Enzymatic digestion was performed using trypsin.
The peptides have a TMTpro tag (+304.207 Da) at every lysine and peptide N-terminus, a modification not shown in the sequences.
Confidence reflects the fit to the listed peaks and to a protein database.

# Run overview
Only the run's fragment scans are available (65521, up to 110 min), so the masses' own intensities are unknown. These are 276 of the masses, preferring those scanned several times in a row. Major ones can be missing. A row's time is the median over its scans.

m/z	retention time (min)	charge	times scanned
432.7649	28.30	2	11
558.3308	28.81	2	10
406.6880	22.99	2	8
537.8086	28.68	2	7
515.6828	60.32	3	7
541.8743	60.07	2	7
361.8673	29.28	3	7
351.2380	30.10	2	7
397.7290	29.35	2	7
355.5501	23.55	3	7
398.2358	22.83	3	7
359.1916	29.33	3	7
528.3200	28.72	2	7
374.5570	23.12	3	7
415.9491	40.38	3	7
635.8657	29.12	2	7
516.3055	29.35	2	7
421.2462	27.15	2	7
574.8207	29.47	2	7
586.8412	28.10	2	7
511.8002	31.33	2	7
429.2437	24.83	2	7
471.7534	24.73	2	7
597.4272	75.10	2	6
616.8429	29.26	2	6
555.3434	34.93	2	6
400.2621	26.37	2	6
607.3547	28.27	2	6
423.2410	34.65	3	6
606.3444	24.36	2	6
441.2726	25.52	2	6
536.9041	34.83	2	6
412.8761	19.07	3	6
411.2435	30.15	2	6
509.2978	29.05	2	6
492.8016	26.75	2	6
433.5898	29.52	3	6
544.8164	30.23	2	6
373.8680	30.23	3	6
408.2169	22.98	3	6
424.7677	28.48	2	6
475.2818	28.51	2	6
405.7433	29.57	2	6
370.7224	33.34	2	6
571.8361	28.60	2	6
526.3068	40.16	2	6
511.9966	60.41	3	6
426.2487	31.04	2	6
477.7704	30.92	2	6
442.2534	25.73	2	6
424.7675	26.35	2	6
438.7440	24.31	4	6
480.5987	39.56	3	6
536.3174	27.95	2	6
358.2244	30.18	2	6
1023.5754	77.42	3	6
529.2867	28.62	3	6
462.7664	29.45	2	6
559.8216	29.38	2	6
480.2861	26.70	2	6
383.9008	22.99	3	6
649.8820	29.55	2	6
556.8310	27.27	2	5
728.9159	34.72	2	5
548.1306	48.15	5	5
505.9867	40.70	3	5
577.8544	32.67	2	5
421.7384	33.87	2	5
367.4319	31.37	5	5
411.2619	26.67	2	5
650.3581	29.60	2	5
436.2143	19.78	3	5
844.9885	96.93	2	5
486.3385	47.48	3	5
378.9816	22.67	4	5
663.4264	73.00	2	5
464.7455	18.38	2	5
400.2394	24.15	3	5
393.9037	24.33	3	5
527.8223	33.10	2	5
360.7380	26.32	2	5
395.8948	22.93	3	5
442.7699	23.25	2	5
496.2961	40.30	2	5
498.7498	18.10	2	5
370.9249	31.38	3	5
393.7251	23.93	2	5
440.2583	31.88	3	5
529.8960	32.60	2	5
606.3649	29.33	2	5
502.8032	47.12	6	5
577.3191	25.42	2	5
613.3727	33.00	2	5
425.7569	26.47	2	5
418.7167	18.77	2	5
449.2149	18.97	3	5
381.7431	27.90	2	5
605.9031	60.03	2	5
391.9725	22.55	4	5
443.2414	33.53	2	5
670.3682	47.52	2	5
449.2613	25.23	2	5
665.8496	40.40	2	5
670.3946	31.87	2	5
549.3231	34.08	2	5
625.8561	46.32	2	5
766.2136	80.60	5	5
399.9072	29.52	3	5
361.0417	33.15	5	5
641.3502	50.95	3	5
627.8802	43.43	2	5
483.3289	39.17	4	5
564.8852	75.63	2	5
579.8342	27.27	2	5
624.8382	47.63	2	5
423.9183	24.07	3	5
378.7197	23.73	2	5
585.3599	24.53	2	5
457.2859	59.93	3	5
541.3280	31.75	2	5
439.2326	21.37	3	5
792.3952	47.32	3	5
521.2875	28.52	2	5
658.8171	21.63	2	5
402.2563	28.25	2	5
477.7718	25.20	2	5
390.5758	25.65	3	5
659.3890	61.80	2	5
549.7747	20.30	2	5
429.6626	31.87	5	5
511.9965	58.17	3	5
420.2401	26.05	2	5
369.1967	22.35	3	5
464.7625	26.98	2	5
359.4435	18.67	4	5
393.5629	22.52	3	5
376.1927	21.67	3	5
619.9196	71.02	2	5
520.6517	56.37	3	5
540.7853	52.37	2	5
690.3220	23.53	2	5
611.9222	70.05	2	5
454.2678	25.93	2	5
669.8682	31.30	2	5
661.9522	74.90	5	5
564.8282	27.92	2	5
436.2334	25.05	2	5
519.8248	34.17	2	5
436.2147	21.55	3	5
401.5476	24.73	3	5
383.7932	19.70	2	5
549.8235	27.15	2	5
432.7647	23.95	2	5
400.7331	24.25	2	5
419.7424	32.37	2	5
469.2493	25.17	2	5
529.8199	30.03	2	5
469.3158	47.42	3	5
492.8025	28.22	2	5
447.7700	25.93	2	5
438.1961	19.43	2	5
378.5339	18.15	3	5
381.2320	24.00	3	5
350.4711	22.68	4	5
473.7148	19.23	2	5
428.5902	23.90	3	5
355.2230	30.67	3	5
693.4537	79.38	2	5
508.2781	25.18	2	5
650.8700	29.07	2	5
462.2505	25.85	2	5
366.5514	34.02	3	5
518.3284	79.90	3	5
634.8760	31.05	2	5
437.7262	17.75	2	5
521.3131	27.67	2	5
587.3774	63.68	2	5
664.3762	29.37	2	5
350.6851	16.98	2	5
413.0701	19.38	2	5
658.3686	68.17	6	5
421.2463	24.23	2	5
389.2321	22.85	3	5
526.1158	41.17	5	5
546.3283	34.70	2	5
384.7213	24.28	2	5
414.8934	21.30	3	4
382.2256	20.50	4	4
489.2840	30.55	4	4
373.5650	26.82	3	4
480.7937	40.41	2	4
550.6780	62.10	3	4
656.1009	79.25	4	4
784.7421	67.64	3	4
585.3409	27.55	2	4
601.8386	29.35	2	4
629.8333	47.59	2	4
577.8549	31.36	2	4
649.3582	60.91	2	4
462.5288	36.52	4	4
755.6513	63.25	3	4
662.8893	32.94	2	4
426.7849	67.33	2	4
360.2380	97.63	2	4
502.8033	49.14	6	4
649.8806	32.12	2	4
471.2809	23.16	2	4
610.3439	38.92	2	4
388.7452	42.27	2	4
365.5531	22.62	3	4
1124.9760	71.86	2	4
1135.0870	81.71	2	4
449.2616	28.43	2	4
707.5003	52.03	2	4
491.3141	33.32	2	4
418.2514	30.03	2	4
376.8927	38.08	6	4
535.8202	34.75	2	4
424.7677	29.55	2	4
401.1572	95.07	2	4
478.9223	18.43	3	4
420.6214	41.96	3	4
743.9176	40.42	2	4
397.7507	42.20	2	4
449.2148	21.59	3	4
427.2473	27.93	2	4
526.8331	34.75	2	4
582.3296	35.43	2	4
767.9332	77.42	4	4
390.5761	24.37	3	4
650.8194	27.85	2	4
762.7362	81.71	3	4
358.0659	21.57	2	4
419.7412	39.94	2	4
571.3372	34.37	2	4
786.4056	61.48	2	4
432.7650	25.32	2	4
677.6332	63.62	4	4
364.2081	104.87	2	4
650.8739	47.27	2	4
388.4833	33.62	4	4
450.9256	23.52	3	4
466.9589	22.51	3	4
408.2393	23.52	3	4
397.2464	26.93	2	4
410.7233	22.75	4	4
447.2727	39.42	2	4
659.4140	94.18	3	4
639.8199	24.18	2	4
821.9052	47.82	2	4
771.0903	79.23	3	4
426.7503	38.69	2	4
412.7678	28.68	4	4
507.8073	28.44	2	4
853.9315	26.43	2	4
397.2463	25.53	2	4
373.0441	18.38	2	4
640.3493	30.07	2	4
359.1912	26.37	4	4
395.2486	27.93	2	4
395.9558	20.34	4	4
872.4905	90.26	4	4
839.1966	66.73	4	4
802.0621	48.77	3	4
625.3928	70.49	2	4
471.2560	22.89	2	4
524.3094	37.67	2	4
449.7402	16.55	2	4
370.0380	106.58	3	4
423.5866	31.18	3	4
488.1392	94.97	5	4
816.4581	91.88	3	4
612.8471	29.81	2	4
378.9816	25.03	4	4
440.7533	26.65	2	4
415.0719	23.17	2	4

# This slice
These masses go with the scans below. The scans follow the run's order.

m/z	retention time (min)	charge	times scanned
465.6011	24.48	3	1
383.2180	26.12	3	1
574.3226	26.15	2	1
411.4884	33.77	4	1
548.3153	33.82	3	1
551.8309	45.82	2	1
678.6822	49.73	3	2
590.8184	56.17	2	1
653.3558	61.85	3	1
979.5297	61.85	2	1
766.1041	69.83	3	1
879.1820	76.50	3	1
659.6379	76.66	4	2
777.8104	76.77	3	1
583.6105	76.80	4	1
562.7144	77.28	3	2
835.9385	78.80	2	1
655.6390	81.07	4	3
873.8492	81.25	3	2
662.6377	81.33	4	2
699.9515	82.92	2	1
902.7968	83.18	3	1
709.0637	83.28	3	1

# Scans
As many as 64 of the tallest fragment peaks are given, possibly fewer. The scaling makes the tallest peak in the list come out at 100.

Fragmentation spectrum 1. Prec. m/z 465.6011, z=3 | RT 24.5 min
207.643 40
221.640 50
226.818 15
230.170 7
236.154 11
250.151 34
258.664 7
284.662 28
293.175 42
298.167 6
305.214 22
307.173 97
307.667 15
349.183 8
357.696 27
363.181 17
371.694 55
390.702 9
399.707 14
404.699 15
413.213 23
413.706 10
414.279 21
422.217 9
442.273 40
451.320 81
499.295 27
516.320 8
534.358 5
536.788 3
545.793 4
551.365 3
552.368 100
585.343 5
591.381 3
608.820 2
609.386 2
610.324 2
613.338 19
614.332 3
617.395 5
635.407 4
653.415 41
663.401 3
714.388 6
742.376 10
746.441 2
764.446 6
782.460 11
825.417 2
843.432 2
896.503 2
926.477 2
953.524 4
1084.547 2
Annotated peaks:
y1 451.320
y2 552.368
y3 653.415
y4 782.460
y5 896.503
y6 953.524
b1 442.273
b1 2+ 221.640
b2 499.295
b2 2+ 250.151
b3 613.338
b3 2+ 307.173
b4 742.376
b4 2+ 371.694
b5 843.432
b5 2+ 422.217
y2-H2O 534.358
y3-H2O 635.407
y4-H2O 764.446
b3-H2O 2+ 298.167
b4-NH3 2+ 363.181
b5-H2O 825.417
b5-H2O 2+ 413.213
b5-NH3 2+ 413.706
a1 414.279
a3 585.343
a4 714.388
cleaved tag 305.214
First choice: HGNETTK
Confidence in the match: 99%
Alternative assignments: none close

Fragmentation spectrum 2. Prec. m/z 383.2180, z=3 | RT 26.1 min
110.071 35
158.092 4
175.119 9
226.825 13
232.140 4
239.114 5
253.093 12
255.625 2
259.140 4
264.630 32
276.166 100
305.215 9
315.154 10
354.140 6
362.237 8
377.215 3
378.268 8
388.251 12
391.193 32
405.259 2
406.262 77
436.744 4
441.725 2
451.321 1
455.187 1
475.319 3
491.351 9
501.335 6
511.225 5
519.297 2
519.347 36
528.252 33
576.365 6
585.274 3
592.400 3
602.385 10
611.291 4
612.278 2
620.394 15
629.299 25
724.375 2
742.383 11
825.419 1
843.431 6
Annotated peaks:
y1 175.119
y2 276.166
y3 391.193
y4 528.252
y4 2+ 264.630
y5 629.299
y5 2+ 315.154
y6 742.383
b1 406.262
b2 519.347
b3 620.394
b5 2+ 436.744
y1-NH3 158.092
y2-NH3 259.140
y4-NH3 511.225
y4-H2O 2+ 255.625
y5-H2O 611.291
y5-NH3 612.278
y6-H2O 724.375
b2-H2O 501.335
b3-H2O 602.385
a1 378.268
a2 491.351
a3 592.400
precursor-H2O 3+ 377.215
internal-TH 239.114
internal-HD 253.093
internal-THD 354.140
internal-THDT 455.187
immonium H 110.071
cleaved tag 305.215
First choice: TLTHDTR
Confidence in the match: 99%
Alternative assignments: none close

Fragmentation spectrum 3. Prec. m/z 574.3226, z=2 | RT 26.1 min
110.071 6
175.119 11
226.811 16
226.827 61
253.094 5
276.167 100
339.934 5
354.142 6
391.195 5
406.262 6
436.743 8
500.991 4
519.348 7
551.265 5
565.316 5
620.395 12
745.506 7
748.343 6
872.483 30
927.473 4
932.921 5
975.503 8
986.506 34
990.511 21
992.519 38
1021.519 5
The same neutral mass as scan 2, in a different charge state and at about the same time. Shared peaks include scan 2's b1, b2, b3, b5 2+, y1, y2 and y3.
Annotated peaks:
y1 175.119
y2 276.167
y3 391.195
b1 406.262
b2 519.348
b3 620.395
b5 872.483
b5 2+ 436.743
precursor-H2O 2+ 565.316
internal-HD 253.094
internal-THD 354.142
immonium H 110.071
First choice: TLTHDTR
Confidence in the match: 98%
Alternative assignments: none close

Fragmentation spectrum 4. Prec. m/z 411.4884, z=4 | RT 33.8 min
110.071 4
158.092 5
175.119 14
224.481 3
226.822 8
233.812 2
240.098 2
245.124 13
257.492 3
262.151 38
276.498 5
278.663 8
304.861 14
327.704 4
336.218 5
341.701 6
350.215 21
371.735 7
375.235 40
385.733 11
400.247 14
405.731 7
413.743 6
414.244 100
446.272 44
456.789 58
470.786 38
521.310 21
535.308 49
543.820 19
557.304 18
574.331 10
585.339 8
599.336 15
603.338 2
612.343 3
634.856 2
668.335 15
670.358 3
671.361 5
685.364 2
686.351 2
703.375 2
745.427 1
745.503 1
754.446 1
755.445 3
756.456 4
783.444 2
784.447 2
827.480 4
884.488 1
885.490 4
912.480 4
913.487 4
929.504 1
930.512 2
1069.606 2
Annotated peaks:
y1 175.119
y2 262.151
y3 375.235
y4 446.272
y5 574.331
y6 703.375
b3 2+ 350.215
b3 3+ 233.812
b4 2+ 385.733
b4 3+ 257.492
b5 827.480
b5 2+ 414.244
b5 3+ 276.498
b6 2+ 470.786
b7 1069.606
b7 2+ 535.308
b8 2+ 599.336
b9 2+ 634.856
y1-NH3 158.092
y2-NH3 245.124
y5-NH3 557.304
y5-H2O 2+ 278.663
y6-H2O 685.364
y6-NH3 686.351
b3-NH3 2+ 341.701
b5-NH3 2+ 405.731
immonium H 110.071
First choice: RTHAGIEQAISR
Confidence in the match: 99%
Alternative assignments: none close

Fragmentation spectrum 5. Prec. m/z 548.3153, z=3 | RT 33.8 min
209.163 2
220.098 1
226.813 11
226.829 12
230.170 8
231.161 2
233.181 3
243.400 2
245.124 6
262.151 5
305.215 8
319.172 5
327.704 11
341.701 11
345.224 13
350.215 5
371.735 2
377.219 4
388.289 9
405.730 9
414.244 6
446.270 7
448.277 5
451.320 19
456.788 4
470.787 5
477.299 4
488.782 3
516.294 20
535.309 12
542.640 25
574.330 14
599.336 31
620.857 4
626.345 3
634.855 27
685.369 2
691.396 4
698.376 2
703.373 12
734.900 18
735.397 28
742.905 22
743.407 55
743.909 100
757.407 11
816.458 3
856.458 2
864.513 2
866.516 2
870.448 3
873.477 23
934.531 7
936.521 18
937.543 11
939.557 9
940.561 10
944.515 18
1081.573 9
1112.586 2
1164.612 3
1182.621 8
The same neutral mass as scan 4, in a different charge state and at about the same time. The peaks in common include scan 4's b6 2+, b7 2+, b8 2+, b9 2+, y2, y4, y5 and y6.
Annotated peaks:
y2 262.151
y4 446.270
y5 574.330
y6 703.373
y7 816.458
y8 873.477
y9 944.515
y10 1081.573
y11 1182.621
b1 2+ 231.161
b3 2+ 350.215
b5 2+ 414.244
b6 940.561
b6 2+ 470.787
b7 2+ 535.309
b8 2+ 599.336
b9 2+ 634.855
b10 2+ 691.396
y2-NH3 245.124
y8-NH3 856.458
y11-H2O 1164.612
b3-NH3 2+ 341.701
b4-NH3 2+ 377.219
b5-NH3 2+ 405.730
b9-NH3 2+ 626.345
precursor-NH3 3+ 542.640
cleaved tag 305.215
First choice: RTHAGIEQAISR
Confidence in the match: 99%
Alternative assignments: none close

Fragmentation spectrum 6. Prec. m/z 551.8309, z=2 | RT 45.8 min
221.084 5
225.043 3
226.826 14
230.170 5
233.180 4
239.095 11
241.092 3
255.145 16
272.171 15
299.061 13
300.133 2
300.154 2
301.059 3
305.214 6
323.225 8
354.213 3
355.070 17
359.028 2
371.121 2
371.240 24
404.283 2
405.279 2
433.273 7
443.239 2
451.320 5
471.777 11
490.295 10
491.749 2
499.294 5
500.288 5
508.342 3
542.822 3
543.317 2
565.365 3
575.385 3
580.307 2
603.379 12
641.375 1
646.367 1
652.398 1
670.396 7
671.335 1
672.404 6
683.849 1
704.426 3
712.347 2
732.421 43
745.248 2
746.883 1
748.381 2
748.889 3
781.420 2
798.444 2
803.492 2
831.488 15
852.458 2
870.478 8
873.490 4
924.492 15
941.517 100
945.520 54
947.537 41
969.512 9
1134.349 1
Annotated peaks:
y2 272.171
y3 371.240
y4 500.288
y6 670.396
b1 433.273
b2 490.295
b3 603.379
b4 732.421
b5 831.488
y2-NH3 255.145
y3-NH3 354.213
a1 405.279
a3 575.385
a4 704.426
a5 803.492
precursor-H2O 2+ 542.822
precursor-NH3 2+ 543.317
internal-GIE 300.154
cleaved tag 305.214
First choice: QGIEVPR
Confidence in the match: 95%
Alternative assignments: none close

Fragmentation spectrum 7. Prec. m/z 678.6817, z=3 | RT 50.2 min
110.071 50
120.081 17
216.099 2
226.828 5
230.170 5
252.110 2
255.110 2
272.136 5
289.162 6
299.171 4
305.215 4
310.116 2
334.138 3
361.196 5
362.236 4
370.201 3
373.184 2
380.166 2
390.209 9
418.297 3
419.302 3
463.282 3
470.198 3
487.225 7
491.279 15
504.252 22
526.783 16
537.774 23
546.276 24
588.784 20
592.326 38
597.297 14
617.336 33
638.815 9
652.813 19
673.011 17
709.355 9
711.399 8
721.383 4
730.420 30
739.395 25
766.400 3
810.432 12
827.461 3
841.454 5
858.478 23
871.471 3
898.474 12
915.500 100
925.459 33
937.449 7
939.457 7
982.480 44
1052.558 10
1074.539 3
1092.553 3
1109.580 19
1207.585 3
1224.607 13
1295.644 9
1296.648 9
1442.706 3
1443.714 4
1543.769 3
Annotated peaks:
y2 289.162
y3 390.209
y4 504.252
y5 617.336
y6 730.420
y7 858.478
y8 915.500
y9 1052.558
y9 2+ 526.783
y10 1109.580
y11 1224.607
y12 1295.644
y13 1442.706
y14 1543.769
b1 362.236
b2 491.279
b3 592.326
b4 739.395
b5 810.432
b6 925.459
b7 982.480
b9 2+ 588.784
b10 2+ 652.813
b11 2+ 709.355
y2-NH3 272.136
y3-NH3 373.184
y4-NH3 487.225
y7-NH3 841.454
y8-NH3 898.474
y10-NH3 1092.553
y11-NH3 1207.585
b4-H2O 721.383
a2 463.282
a4 711.399
precursor-NH3 3+ 673.011
internal-NT 216.099
internal-GHG 252.110
internal-GQL 299.171
internal-DGH 310.116
internal-FAD 334.138
internal-GHGQ 380.166
immonium H 110.071
immonium F 120.081
cleaved tag 305.215
y12 iso1 1296.648
y13 iso1 1443.714
First choice: GETFADGHGQLLNTNR
Confidence in the match: 99%
Alternative assignments: none close

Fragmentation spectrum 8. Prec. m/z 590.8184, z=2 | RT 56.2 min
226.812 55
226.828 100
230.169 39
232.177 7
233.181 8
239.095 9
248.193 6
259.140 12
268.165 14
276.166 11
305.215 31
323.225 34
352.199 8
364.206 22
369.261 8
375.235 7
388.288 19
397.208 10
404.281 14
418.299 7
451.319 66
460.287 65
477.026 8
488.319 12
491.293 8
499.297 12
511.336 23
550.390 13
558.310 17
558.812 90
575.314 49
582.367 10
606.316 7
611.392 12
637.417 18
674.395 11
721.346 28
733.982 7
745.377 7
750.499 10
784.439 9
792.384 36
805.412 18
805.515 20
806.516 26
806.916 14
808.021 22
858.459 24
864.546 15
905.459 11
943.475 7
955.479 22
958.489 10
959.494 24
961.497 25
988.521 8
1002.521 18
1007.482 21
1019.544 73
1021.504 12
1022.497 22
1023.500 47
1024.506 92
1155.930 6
Annotated peaks:
y2 276.166
y4 460.287
y5 575.314
b1 491.293
b2 606.316
b3 721.346
b4 792.384
b5 905.459
y2-NH3 259.140
cleaved tag 305.215
First choice: WDDAITR
Confidence in the match: 98%
Alternative assignments: none close

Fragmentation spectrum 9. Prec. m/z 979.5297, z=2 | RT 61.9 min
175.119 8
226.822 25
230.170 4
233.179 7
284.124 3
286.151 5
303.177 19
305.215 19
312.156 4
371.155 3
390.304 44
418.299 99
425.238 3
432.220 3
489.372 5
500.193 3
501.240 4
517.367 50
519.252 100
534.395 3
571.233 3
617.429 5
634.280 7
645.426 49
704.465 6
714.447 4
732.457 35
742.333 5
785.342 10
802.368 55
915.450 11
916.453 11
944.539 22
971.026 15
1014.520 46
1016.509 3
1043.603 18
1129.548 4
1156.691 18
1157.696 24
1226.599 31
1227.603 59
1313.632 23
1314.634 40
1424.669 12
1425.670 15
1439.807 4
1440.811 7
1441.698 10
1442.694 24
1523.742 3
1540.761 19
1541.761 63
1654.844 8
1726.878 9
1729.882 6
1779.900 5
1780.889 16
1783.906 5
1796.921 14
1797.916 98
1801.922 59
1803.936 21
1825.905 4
Annotated peaks:
y1 175.119
y3 303.177
y4 432.220
y5 519.252
y6 634.280
y8 802.368
y9 915.450
y10 1014.520
y11 1129.548
y12 1226.599
y13 1313.632
y14 1441.698
y15 1540.761
b1 418.299
b2 517.367
b3 645.426
b4 732.457
b6 944.539
b7 1043.603
b8 1156.691
b11 1439.807
y3-NH3 286.151
y5-H2O 501.240
y8-NH3 785.342
y14-NH3 1424.669
y15-NH3 1523.742
b4-H2O 714.447
a1 390.304
a2 489.372
a3 617.429
a4 704.465
internal-PAD 284.124
internal-PDV 312.156
internal-PADS 371.155
internal-PDVI 425.238
internal-PADSEA 571.233
cleaved tag 305.215
y9 iso1 916.453
b8 iso1 1157.696
y14-NH3 iso1 1425.670
First choice: IVQSPDVIPADSEAGR
Confidence in the match: 99%
Alternative assignments: none close

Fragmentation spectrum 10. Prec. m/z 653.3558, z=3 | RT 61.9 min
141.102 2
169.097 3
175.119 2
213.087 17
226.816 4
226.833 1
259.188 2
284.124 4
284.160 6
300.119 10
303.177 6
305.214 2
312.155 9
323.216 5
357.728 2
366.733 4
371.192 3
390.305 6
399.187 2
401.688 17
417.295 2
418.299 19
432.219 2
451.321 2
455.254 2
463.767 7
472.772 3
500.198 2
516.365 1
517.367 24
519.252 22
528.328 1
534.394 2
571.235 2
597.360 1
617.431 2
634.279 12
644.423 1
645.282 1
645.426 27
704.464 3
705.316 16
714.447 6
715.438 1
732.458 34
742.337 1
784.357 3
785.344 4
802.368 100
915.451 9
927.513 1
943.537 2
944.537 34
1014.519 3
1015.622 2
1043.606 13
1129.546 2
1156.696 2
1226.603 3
Same neutral mass as scan 9, at another charge and at about the same time. The peaks in common include that scan's y4, y5, y6, y8, y9, y10, y11 and y12.
Annotated peaks:
y1 175.119
y3 303.177
y4 432.219
y5 519.252
y6 634.279
y7 705.316
y8 802.368
y8 2+ 401.688
y9 915.451
y10 1014.519
y11 1129.546
y12 1226.603
b1 418.299
b2 517.367
b3 645.426
b4 732.458
b6 944.537
b7 1043.606
b8 1156.696
y8-H2O 784.357
y8-NH3 785.344
b4-H2O 714.447
b4-NH3 715.438
b6-NH3 927.513
a1 390.305
a3 617.431
a4 704.464
internal-PA-CO 141.102
internal-PA 169.097
internal-PD 213.087
internal-PAD 284.124
internal-SPD 300.119
internal-PDV 312.155
internal-SPDV 399.187
internal-PADSE 500.198
internal-PADSEA 571.235
cleaved tag 305.214
First choice: IVQSPDVIPADSEAGR
Confidence in the match: 99%
Alternative assignments: none close

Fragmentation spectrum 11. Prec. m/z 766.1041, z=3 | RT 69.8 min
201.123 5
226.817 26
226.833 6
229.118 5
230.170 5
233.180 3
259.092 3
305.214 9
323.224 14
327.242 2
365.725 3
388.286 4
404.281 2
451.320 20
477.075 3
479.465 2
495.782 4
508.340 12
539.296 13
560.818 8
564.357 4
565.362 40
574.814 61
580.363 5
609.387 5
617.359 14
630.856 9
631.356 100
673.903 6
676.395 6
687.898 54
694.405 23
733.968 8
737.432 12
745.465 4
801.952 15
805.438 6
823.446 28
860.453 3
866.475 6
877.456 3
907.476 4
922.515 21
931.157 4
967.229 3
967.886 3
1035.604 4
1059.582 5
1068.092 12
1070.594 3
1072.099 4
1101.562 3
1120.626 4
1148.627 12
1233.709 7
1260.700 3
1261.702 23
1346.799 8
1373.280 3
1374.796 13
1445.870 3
Annotated peaks:
y1 451.320
y2 508.340
y3 565.362
y4 694.405
y5 823.446
y6 922.515
y7 1035.604
b6 2+ 495.782
b7 2+ 539.296
b8 1148.627
b8 2+ 574.814
b9 1261.702
b9 2+ 631.356
b10 1374.796
b10 2+ 687.898
b11 2+ 737.432
b12 2+ 801.952
b13 2+ 866.475
y4-H2O 676.395
y5-H2O 805.438
b7-H2O 1059.582
a8 1120.626
a9 1233.709
a10 1346.799
internal-IS 201.123
internal-VE 229.118
internal-EE 259.092
cleaved tag 305.214
First choice: ERASEISALIVEEGGK
Confidence in the match: 99%
Alternative assignments: none close

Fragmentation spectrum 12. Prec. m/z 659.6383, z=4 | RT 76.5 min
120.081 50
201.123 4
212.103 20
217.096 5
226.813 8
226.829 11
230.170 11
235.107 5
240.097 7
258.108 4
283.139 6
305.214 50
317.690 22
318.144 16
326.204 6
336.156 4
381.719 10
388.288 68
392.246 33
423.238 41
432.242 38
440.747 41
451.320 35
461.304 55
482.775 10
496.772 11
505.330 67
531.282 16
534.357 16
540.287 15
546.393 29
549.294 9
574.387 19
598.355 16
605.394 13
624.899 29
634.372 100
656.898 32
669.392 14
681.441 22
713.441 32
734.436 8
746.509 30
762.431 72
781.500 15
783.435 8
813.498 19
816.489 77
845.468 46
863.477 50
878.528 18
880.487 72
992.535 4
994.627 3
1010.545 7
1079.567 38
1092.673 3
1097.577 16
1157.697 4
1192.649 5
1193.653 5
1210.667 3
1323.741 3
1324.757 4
Annotated peaks:
y1 451.320
y2 598.355
y3 669.392
y4 783.435
y5 880.487
y5 2+ 440.747
y6 2+ 656.898
y7 2+ 713.441
y9 2+ 813.498
b1 392.246
b2 505.330
b3 634.372
b4 762.431
b5 863.477
b6 1010.545
b7 1097.577
b8 1210.667
b9 1323.741
b10 2+ 878.528
y2-CH4SO 534.357
y3-CH4SO 605.394
y5-CH4SO 816.489
y6-CH4SO 2+ 624.899
y7-CH4SO 2+ 681.441
y9-CH4SO 2+ 781.500
b5-H2O 845.468
b6-H2O 992.535
b7-H2O 1079.567
b8-H2O 1192.649
a4 734.436
internal-SI 201.123
internal-PN 212.103
internal-FS-H2O 217.096
internal-FS 235.107
internal-EQ-H2O 240.097
internal-EQ 258.108
internal-PNA 283.139
internal-TFS-H2O 318.144
internal-TFS 336.156
internal-IK 546.393
internal-SIIK 746.509
immonium F 120.081
cleaved tag 305.214
b8-H2O iso1 1193.653
First choice: SIEQTFSIIKPNAM[Oxidation]K
Confidence in the match: 99%
Alternative assignments: none close

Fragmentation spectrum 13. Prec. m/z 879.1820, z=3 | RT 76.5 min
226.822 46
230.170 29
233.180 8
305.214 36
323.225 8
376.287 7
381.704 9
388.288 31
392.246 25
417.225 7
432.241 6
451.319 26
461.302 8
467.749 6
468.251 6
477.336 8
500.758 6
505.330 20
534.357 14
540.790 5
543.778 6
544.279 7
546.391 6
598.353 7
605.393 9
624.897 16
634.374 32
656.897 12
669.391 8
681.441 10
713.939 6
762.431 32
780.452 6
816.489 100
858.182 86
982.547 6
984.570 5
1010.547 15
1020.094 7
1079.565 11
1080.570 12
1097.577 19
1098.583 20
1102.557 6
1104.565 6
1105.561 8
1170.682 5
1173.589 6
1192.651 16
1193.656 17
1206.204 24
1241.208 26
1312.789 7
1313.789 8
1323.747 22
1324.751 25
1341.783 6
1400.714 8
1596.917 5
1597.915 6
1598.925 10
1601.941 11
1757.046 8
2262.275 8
The same neutral mass as scan 12, in a different charge state and at about the same time. The peaks in common include scan 12's b4, b6, b7, b9, y1, y2, y3 and y6 2+.
Annotated peaks:
y1 451.319
y2 598.353
y3 669.391
y6 1312.789
y6 2+ 656.897
b1 392.246
b2 505.330
b3 634.374
b4 762.431
b6 1010.547
b7 1097.577
b9 1323.747
y2-CH4SO 534.357
y3-CH4SO 605.393
y5-CH4SO 816.489
y6-CH4SO 2+ 624.897
b7-H2O 1079.565
b8-H2O 1192.651
a2 477.336
a6 982.547
cleaved tag 305.214
b7-H2O iso1 1080.570
b7 iso1 1098.583
b8-H2O iso1 1193.656
y6 iso1 1313.789
b9 iso1 1324.751
First choice: SIEQTFSIIKPNAM[Oxidation]K
Confidence in the match: 98%
Alternative assignments: none close

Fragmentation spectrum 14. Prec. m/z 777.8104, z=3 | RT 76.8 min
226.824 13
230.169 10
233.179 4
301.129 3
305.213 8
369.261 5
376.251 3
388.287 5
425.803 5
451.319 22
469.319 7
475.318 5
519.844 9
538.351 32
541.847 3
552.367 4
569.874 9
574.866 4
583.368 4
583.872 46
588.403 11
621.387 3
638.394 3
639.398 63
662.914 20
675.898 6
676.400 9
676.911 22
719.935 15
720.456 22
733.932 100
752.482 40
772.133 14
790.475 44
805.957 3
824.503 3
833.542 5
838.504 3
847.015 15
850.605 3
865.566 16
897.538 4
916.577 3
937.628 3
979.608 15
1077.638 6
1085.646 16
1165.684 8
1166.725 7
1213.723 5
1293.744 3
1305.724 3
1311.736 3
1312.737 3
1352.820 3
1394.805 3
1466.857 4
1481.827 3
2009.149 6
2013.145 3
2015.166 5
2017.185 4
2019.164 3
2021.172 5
Annotated peaks:
y1 451.319
y2 538.351
y3 639.398
y4 752.482
y5 865.566
y6 979.608
y7 1165.684
y8 1293.744
y9 1394.805
y10 1481.827
b1 2+ 369.261
b2 850.605
b2 2+ 425.803
b3 937.628
b3 2+ 469.319
b4 2+ 519.844
b5 1166.725
b5 2+ 583.872
b6 1352.820
b6 2+ 676.911
b7 1466.857
b7 2+ 733.932
b8 2+ 790.475
b9 2+ 847.015
b10 2+ 897.538
y3-H2O 621.387
b5-H2O 2+ 574.866
b9-NH3 2+ 838.504
precursor-NH3 3+ 772.133
internal-WN 301.129
cleaved tag 305.213
First choice: KLSTQWNLLTSK
Confidence in the match: 99%
Alternative assignments: none close
Probable co-eluting peptide: AVIPVAGLGMHM[Oxidation]LPATK/3 at m/z 777.46, with b2 475.318, y2 552.367, b3 588.403, y4 720.456, y5 833.542, b10 1213.723

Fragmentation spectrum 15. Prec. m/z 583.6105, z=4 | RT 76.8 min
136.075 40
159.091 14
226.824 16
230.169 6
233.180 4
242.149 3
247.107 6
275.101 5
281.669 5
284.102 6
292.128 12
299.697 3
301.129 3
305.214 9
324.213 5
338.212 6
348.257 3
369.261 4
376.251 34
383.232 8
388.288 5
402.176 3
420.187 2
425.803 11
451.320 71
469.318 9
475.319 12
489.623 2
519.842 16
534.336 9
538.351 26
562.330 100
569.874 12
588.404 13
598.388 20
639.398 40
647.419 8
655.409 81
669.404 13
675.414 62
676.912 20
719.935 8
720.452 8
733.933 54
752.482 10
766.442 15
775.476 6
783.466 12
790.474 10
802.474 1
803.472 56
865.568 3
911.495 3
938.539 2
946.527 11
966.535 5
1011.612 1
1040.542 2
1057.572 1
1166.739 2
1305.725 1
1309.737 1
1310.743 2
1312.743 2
The same neutral mass as scan 14, in a different charge state and at about the same time. The peaks in common include scan 14's b6 2+, b7 2+, b8 2+, y1, y2, y3, y4 and y5.
Annotated peaks:
y1 451.320
y2 538.351
y3 639.398
y4 752.482
y5 865.568
b1 2+ 369.261
b2 2+ 425.803
b3 2+ 469.318
b4 2+ 519.842
b5 1166.739
b6 2+ 676.912
b7 2+ 733.933
b8 2+ 790.474
immonium W 159.091
cleaved tag 305.214
First choice: KLSTQWNLLTSK
Confidence in the match: 99%
Alternative assignments: none close

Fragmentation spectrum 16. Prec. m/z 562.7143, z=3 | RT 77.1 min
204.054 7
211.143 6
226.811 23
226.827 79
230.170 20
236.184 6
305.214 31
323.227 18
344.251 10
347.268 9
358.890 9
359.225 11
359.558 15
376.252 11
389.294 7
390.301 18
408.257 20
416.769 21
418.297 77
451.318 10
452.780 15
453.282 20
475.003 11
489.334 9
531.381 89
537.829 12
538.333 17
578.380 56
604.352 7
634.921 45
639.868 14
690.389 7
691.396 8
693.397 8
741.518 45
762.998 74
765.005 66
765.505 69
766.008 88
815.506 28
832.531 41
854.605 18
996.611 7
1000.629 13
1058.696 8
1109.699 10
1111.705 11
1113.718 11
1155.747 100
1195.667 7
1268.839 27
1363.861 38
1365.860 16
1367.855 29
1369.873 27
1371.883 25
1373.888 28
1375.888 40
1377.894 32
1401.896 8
Annotated peaks:
y4 832.531
y4 2+ 416.769
y6 1058.696
y7 1155.747
y7 2+ 578.380
y8 1268.839
y8 2+ 634.921
b1 418.297
b2 531.381
b4 741.518
b5 854.605
y4-NH3 815.506
y4-NH3 2+ 408.257
a1 390.301
cleaved tag 305.214
First choice: ILPLLPQKR
Confidence in the match: 85%
Alternative assignments: another sequence or form [15%]

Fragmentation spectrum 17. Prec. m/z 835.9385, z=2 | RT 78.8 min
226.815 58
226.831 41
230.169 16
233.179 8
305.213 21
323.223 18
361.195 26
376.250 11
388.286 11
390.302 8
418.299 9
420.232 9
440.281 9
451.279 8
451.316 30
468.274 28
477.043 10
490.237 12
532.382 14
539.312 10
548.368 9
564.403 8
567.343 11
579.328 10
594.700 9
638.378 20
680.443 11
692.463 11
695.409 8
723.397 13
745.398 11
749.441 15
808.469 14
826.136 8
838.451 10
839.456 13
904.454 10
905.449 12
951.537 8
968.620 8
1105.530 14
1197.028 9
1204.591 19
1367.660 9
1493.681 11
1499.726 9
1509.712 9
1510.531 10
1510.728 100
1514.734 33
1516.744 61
Annotated peaks:
y2 361.195
y3 490.237
y7 904.454
b1 468.274
b2 567.343
b3 638.378
b5 838.451
b6 951.537
a1 440.281
cleaved tag 305.213
First choice: YVAEAITEEWR
Confidence in the match: 99%
Alternative assignments: none close

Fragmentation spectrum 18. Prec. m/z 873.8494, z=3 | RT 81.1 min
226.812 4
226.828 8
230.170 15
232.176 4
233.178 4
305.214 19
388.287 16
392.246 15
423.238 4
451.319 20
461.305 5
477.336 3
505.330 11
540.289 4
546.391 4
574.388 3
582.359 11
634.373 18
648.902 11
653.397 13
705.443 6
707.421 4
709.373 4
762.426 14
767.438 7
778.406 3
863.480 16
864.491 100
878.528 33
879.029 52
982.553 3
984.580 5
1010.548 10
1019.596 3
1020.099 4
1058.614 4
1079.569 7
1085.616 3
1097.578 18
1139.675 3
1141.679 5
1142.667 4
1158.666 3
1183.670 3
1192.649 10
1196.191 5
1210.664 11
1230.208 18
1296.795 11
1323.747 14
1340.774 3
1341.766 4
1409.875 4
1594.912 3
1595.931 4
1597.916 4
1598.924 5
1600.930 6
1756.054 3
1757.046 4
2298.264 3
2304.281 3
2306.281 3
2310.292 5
Against scan 12, the neutral mass is about 16.00 Da lighter. Recurring here: scan 12's b4, b5, b6, b7, b8, b9, b10 2+ and y1. Shifted by that mass, divided by the ion's charge: scan 12's y2 to 582.359, y3 to 653.397, y4 to 767.438, y5 to 864.491, y6 2+ to 648.902.
Annotated peaks:
y1 451.319
y2 582.359
y3 653.397
y4 767.438
y5 864.491
y6 1296.795
y6 2+ 648.902
y7 1409.875
y7 2+ 705.443
y10 2+ 879.029
b1 392.246
b2 505.330
b3 634.373
b4 762.426
b5 863.480
b6 1010.548
b7 1097.578
b8 1210.664
b9 1323.747
b10 1756.054
b10 2+ 878.528
b13 2+ 1019.596
y12-H2O 2+ 984.580
b7-H2O 1079.569
b8-H2O 1192.649
a2 477.336
a6 982.553
internal-IK 546.391
cleaved tag 305.214
b13 2+ iso1 1020.099
b10 iso1 1757.046
First choice: SIEQTFSIIKPNAMK
Confidence in the match: 99%
Alternative assignments: none close

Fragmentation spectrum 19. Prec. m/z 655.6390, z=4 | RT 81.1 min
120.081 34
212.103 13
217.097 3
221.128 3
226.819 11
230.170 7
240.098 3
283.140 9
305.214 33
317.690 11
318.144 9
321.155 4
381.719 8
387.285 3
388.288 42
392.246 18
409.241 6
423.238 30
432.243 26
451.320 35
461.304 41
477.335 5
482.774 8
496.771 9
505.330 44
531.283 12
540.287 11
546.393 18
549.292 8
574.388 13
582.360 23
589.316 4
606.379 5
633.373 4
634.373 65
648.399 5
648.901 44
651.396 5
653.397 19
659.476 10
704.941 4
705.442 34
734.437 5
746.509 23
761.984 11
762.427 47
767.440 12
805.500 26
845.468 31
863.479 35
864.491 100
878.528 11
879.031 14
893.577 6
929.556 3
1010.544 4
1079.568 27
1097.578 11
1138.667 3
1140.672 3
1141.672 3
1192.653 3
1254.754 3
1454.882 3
The same neutral mass as scan 18, at another charge and at about the same time. Recurring here: scan 18's y1, y2, y3, y4, y5, y6 2+, y7 2+ and y10 2+.
Annotated peaks:
y1 451.320
y2 582.360
y3 653.397
y4 767.440
y5 864.491
y6 2+ 648.901
y7 2+ 705.442
y8 2+ 761.984
y9 2+ 805.500
y10 2+ 879.031
y11 2+ 929.556
b1 392.246
b2 505.330
b3 634.373
b4 762.427
b5 863.479
b6 1010.544
b7 1097.578
b10 2+ 878.528
b5-H2O 845.468
b7-H2O 1079.568
b8-H2O 1192.653
a2 477.335
a3 606.379
a4 734.437
internal-PN 212.103
internal-PNA 283.140
internal-IK 546.393
internal-IIK 659.476
internal-SIIK 746.509
immonium F 120.081
cleaved tag 305.214
First choice: SIEQTFSIIKPNAMK
Confidence in the match: 99%
Alternative assignments: none close

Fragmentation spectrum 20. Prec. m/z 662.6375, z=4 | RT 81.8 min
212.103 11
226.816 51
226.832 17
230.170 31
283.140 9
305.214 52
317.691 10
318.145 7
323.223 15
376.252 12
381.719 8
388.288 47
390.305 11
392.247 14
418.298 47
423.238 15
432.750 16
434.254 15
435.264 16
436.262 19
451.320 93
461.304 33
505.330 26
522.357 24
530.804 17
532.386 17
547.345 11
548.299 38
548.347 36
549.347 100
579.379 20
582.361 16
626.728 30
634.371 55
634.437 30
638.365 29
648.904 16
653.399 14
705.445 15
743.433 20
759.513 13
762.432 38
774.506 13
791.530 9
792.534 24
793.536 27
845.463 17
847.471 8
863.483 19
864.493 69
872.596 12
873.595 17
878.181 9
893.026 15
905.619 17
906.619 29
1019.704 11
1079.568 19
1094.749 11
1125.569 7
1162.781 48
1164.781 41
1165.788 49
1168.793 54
Compared with scan 19, this peptide measures about 27.99 Da heavier. Recurring here: scan 19's b4, b5, y1, y2, y3, y5, y6 2+ and y7 2+. Shifted by that mass, divided by the ion's charge: that scan's b7 to 1125.569, y10 2+ to 893.026.
Annotated peaks:
y1 451.320
y2 582.361
y3 653.399
y5 864.493
y5 2+ 432.750
y6 2+ 648.904
y7 2+ 705.445
y10 2+ 893.026
b1 392.247
b2 505.330
b3 634.371
b4 762.432
b5 863.483
b7 1125.569
y5-NH3 847.471
b5-H2O 845.463
internal-PNA 283.140
internal-S[Formyl]IIK 774.506
cleaved tag 305.214
First choice: SIEQTFS[Formyl]IIKPNAMK
Confidence in the match: 85%
Alternative assignments: another sequence or form [15%]

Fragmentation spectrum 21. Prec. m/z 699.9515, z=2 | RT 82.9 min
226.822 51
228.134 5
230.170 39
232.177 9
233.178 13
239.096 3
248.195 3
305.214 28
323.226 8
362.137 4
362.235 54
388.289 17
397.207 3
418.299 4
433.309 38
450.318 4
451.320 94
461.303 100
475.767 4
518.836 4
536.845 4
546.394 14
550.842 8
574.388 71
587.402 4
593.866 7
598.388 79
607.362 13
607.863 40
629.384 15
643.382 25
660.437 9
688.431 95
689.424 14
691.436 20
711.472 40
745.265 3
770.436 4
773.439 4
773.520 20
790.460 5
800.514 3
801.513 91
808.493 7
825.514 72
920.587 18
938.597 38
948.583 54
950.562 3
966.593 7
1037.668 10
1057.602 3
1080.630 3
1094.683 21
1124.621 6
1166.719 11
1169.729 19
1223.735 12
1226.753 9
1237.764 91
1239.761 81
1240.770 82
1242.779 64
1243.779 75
Annotated peaks:
y1 451.320
y2 598.388
y3 711.472
y4 825.514
y5 938.597
y6 1037.668
b1 362.235
b2 461.303
b3 574.388
b4 688.431
b5 801.513
b6 948.583
y4-NH3 808.493
a2 433.309
a3 546.394
a4 660.437
a5 773.520
a6 920.587
precursor-NH3 2+ 691.436
internal-IN 228.134
cleaved tag 305.214
First choice: GVINLFK
Confidence in the match: 99%
Alternative assignments: none close

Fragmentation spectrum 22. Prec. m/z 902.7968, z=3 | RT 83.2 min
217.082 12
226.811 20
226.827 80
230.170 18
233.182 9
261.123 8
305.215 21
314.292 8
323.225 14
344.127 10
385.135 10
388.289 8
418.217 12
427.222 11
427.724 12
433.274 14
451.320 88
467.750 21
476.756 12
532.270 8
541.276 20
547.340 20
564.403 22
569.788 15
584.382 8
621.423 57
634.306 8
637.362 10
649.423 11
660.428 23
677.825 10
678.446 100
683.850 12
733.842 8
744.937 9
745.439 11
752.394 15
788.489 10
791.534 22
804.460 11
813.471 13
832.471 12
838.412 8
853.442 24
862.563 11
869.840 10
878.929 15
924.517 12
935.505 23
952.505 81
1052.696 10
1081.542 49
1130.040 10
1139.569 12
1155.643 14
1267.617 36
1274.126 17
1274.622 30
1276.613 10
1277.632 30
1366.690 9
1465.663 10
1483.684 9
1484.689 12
Annotated peaks:
y1 451.320
y2 564.403
y3 621.423
y4 678.446
y5 791.534
y6 862.563
b1 433.274
b3 637.362
b4 752.394
b5 853.442
b6 952.505
b7 1081.542
b9 1267.617
b11 1483.684
b11-H2O 1465.663
internal-DT 217.082
cleaved tag 305.215
b11 iso1 1484.689
First choice: QGFDTVEGESEMTEALGGLK
Confidence in the match: 99%
Alternative assignments: none close

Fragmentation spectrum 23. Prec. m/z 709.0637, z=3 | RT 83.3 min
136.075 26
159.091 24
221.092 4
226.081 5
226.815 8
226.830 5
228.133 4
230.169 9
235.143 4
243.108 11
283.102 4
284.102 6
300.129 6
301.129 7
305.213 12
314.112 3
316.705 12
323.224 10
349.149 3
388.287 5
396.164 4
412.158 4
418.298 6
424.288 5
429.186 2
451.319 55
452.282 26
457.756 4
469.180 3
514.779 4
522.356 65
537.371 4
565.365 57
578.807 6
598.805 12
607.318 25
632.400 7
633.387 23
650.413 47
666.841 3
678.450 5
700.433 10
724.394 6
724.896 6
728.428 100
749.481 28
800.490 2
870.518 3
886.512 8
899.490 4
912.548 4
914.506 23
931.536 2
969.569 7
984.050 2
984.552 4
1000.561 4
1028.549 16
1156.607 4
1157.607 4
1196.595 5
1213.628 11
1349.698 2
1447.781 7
Annotated peaks:
y1 451.319
y2 522.356
y3 650.413
y4 749.481
y5 912.548
y6 969.569
b1 452.282
b2 565.365
b3 728.428
b4 914.506
b5 1028.549
b6 1156.607
b7 1213.628
y3-H2O 632.400
y3-NH3 633.387
b7-NH3 1196.595
a1 424.288
a2 537.371
a3 700.433
a4 886.512
a5 1000.561
internal-GY 221.092
internal-VQ 228.133
internal-NQ 243.108
internal-NQG 300.129
internal-WN 301.129
internal-QGY 349.149
internal-WNQ 429.186
immonium Y 136.075
immonium W 159.091
cleaved tag 305.213
b6 iso1 1157.607
First choice: FLYWNQGYVQAK
Confidence in the match: 99%
Alternative assignments: none close

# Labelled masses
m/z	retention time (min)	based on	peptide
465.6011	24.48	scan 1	HGNETTK
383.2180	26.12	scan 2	TLTHDTR
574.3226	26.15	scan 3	TLTHDTR
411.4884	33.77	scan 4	RTHAGIEQAISR
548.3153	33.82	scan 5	RTHAGIEQAISR
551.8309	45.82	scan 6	QGIEVPR
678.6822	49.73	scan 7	GETFADGHGQLLNTNR
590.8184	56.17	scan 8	WDDAITR
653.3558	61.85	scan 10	IVQSPDVIPADSEAGR
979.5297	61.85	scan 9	IVQSPDVIPADSEAGR
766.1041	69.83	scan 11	ERASEISALIVEEGGK
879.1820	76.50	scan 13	SIEQTFSIIKPNAM[Oxidation]K
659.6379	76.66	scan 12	SIEQTFSIIKPNAM[Oxidation]K
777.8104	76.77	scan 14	KLSTQWNLLTSK
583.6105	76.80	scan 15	KLSTQWNLLTSK
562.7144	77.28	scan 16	ILPLLPQKR
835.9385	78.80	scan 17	YVAEAITEEWR
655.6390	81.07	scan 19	SIEQTFSIIKPNAMK
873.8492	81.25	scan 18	SIEQTFSIIKPNAMK
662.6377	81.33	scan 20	SIEQTFS[Formyl]IIKPNAMK
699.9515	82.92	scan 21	GVINLFK
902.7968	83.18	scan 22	QGFDTVEGESEMTEALGGLK
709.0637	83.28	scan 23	FLYWNQGYVQAK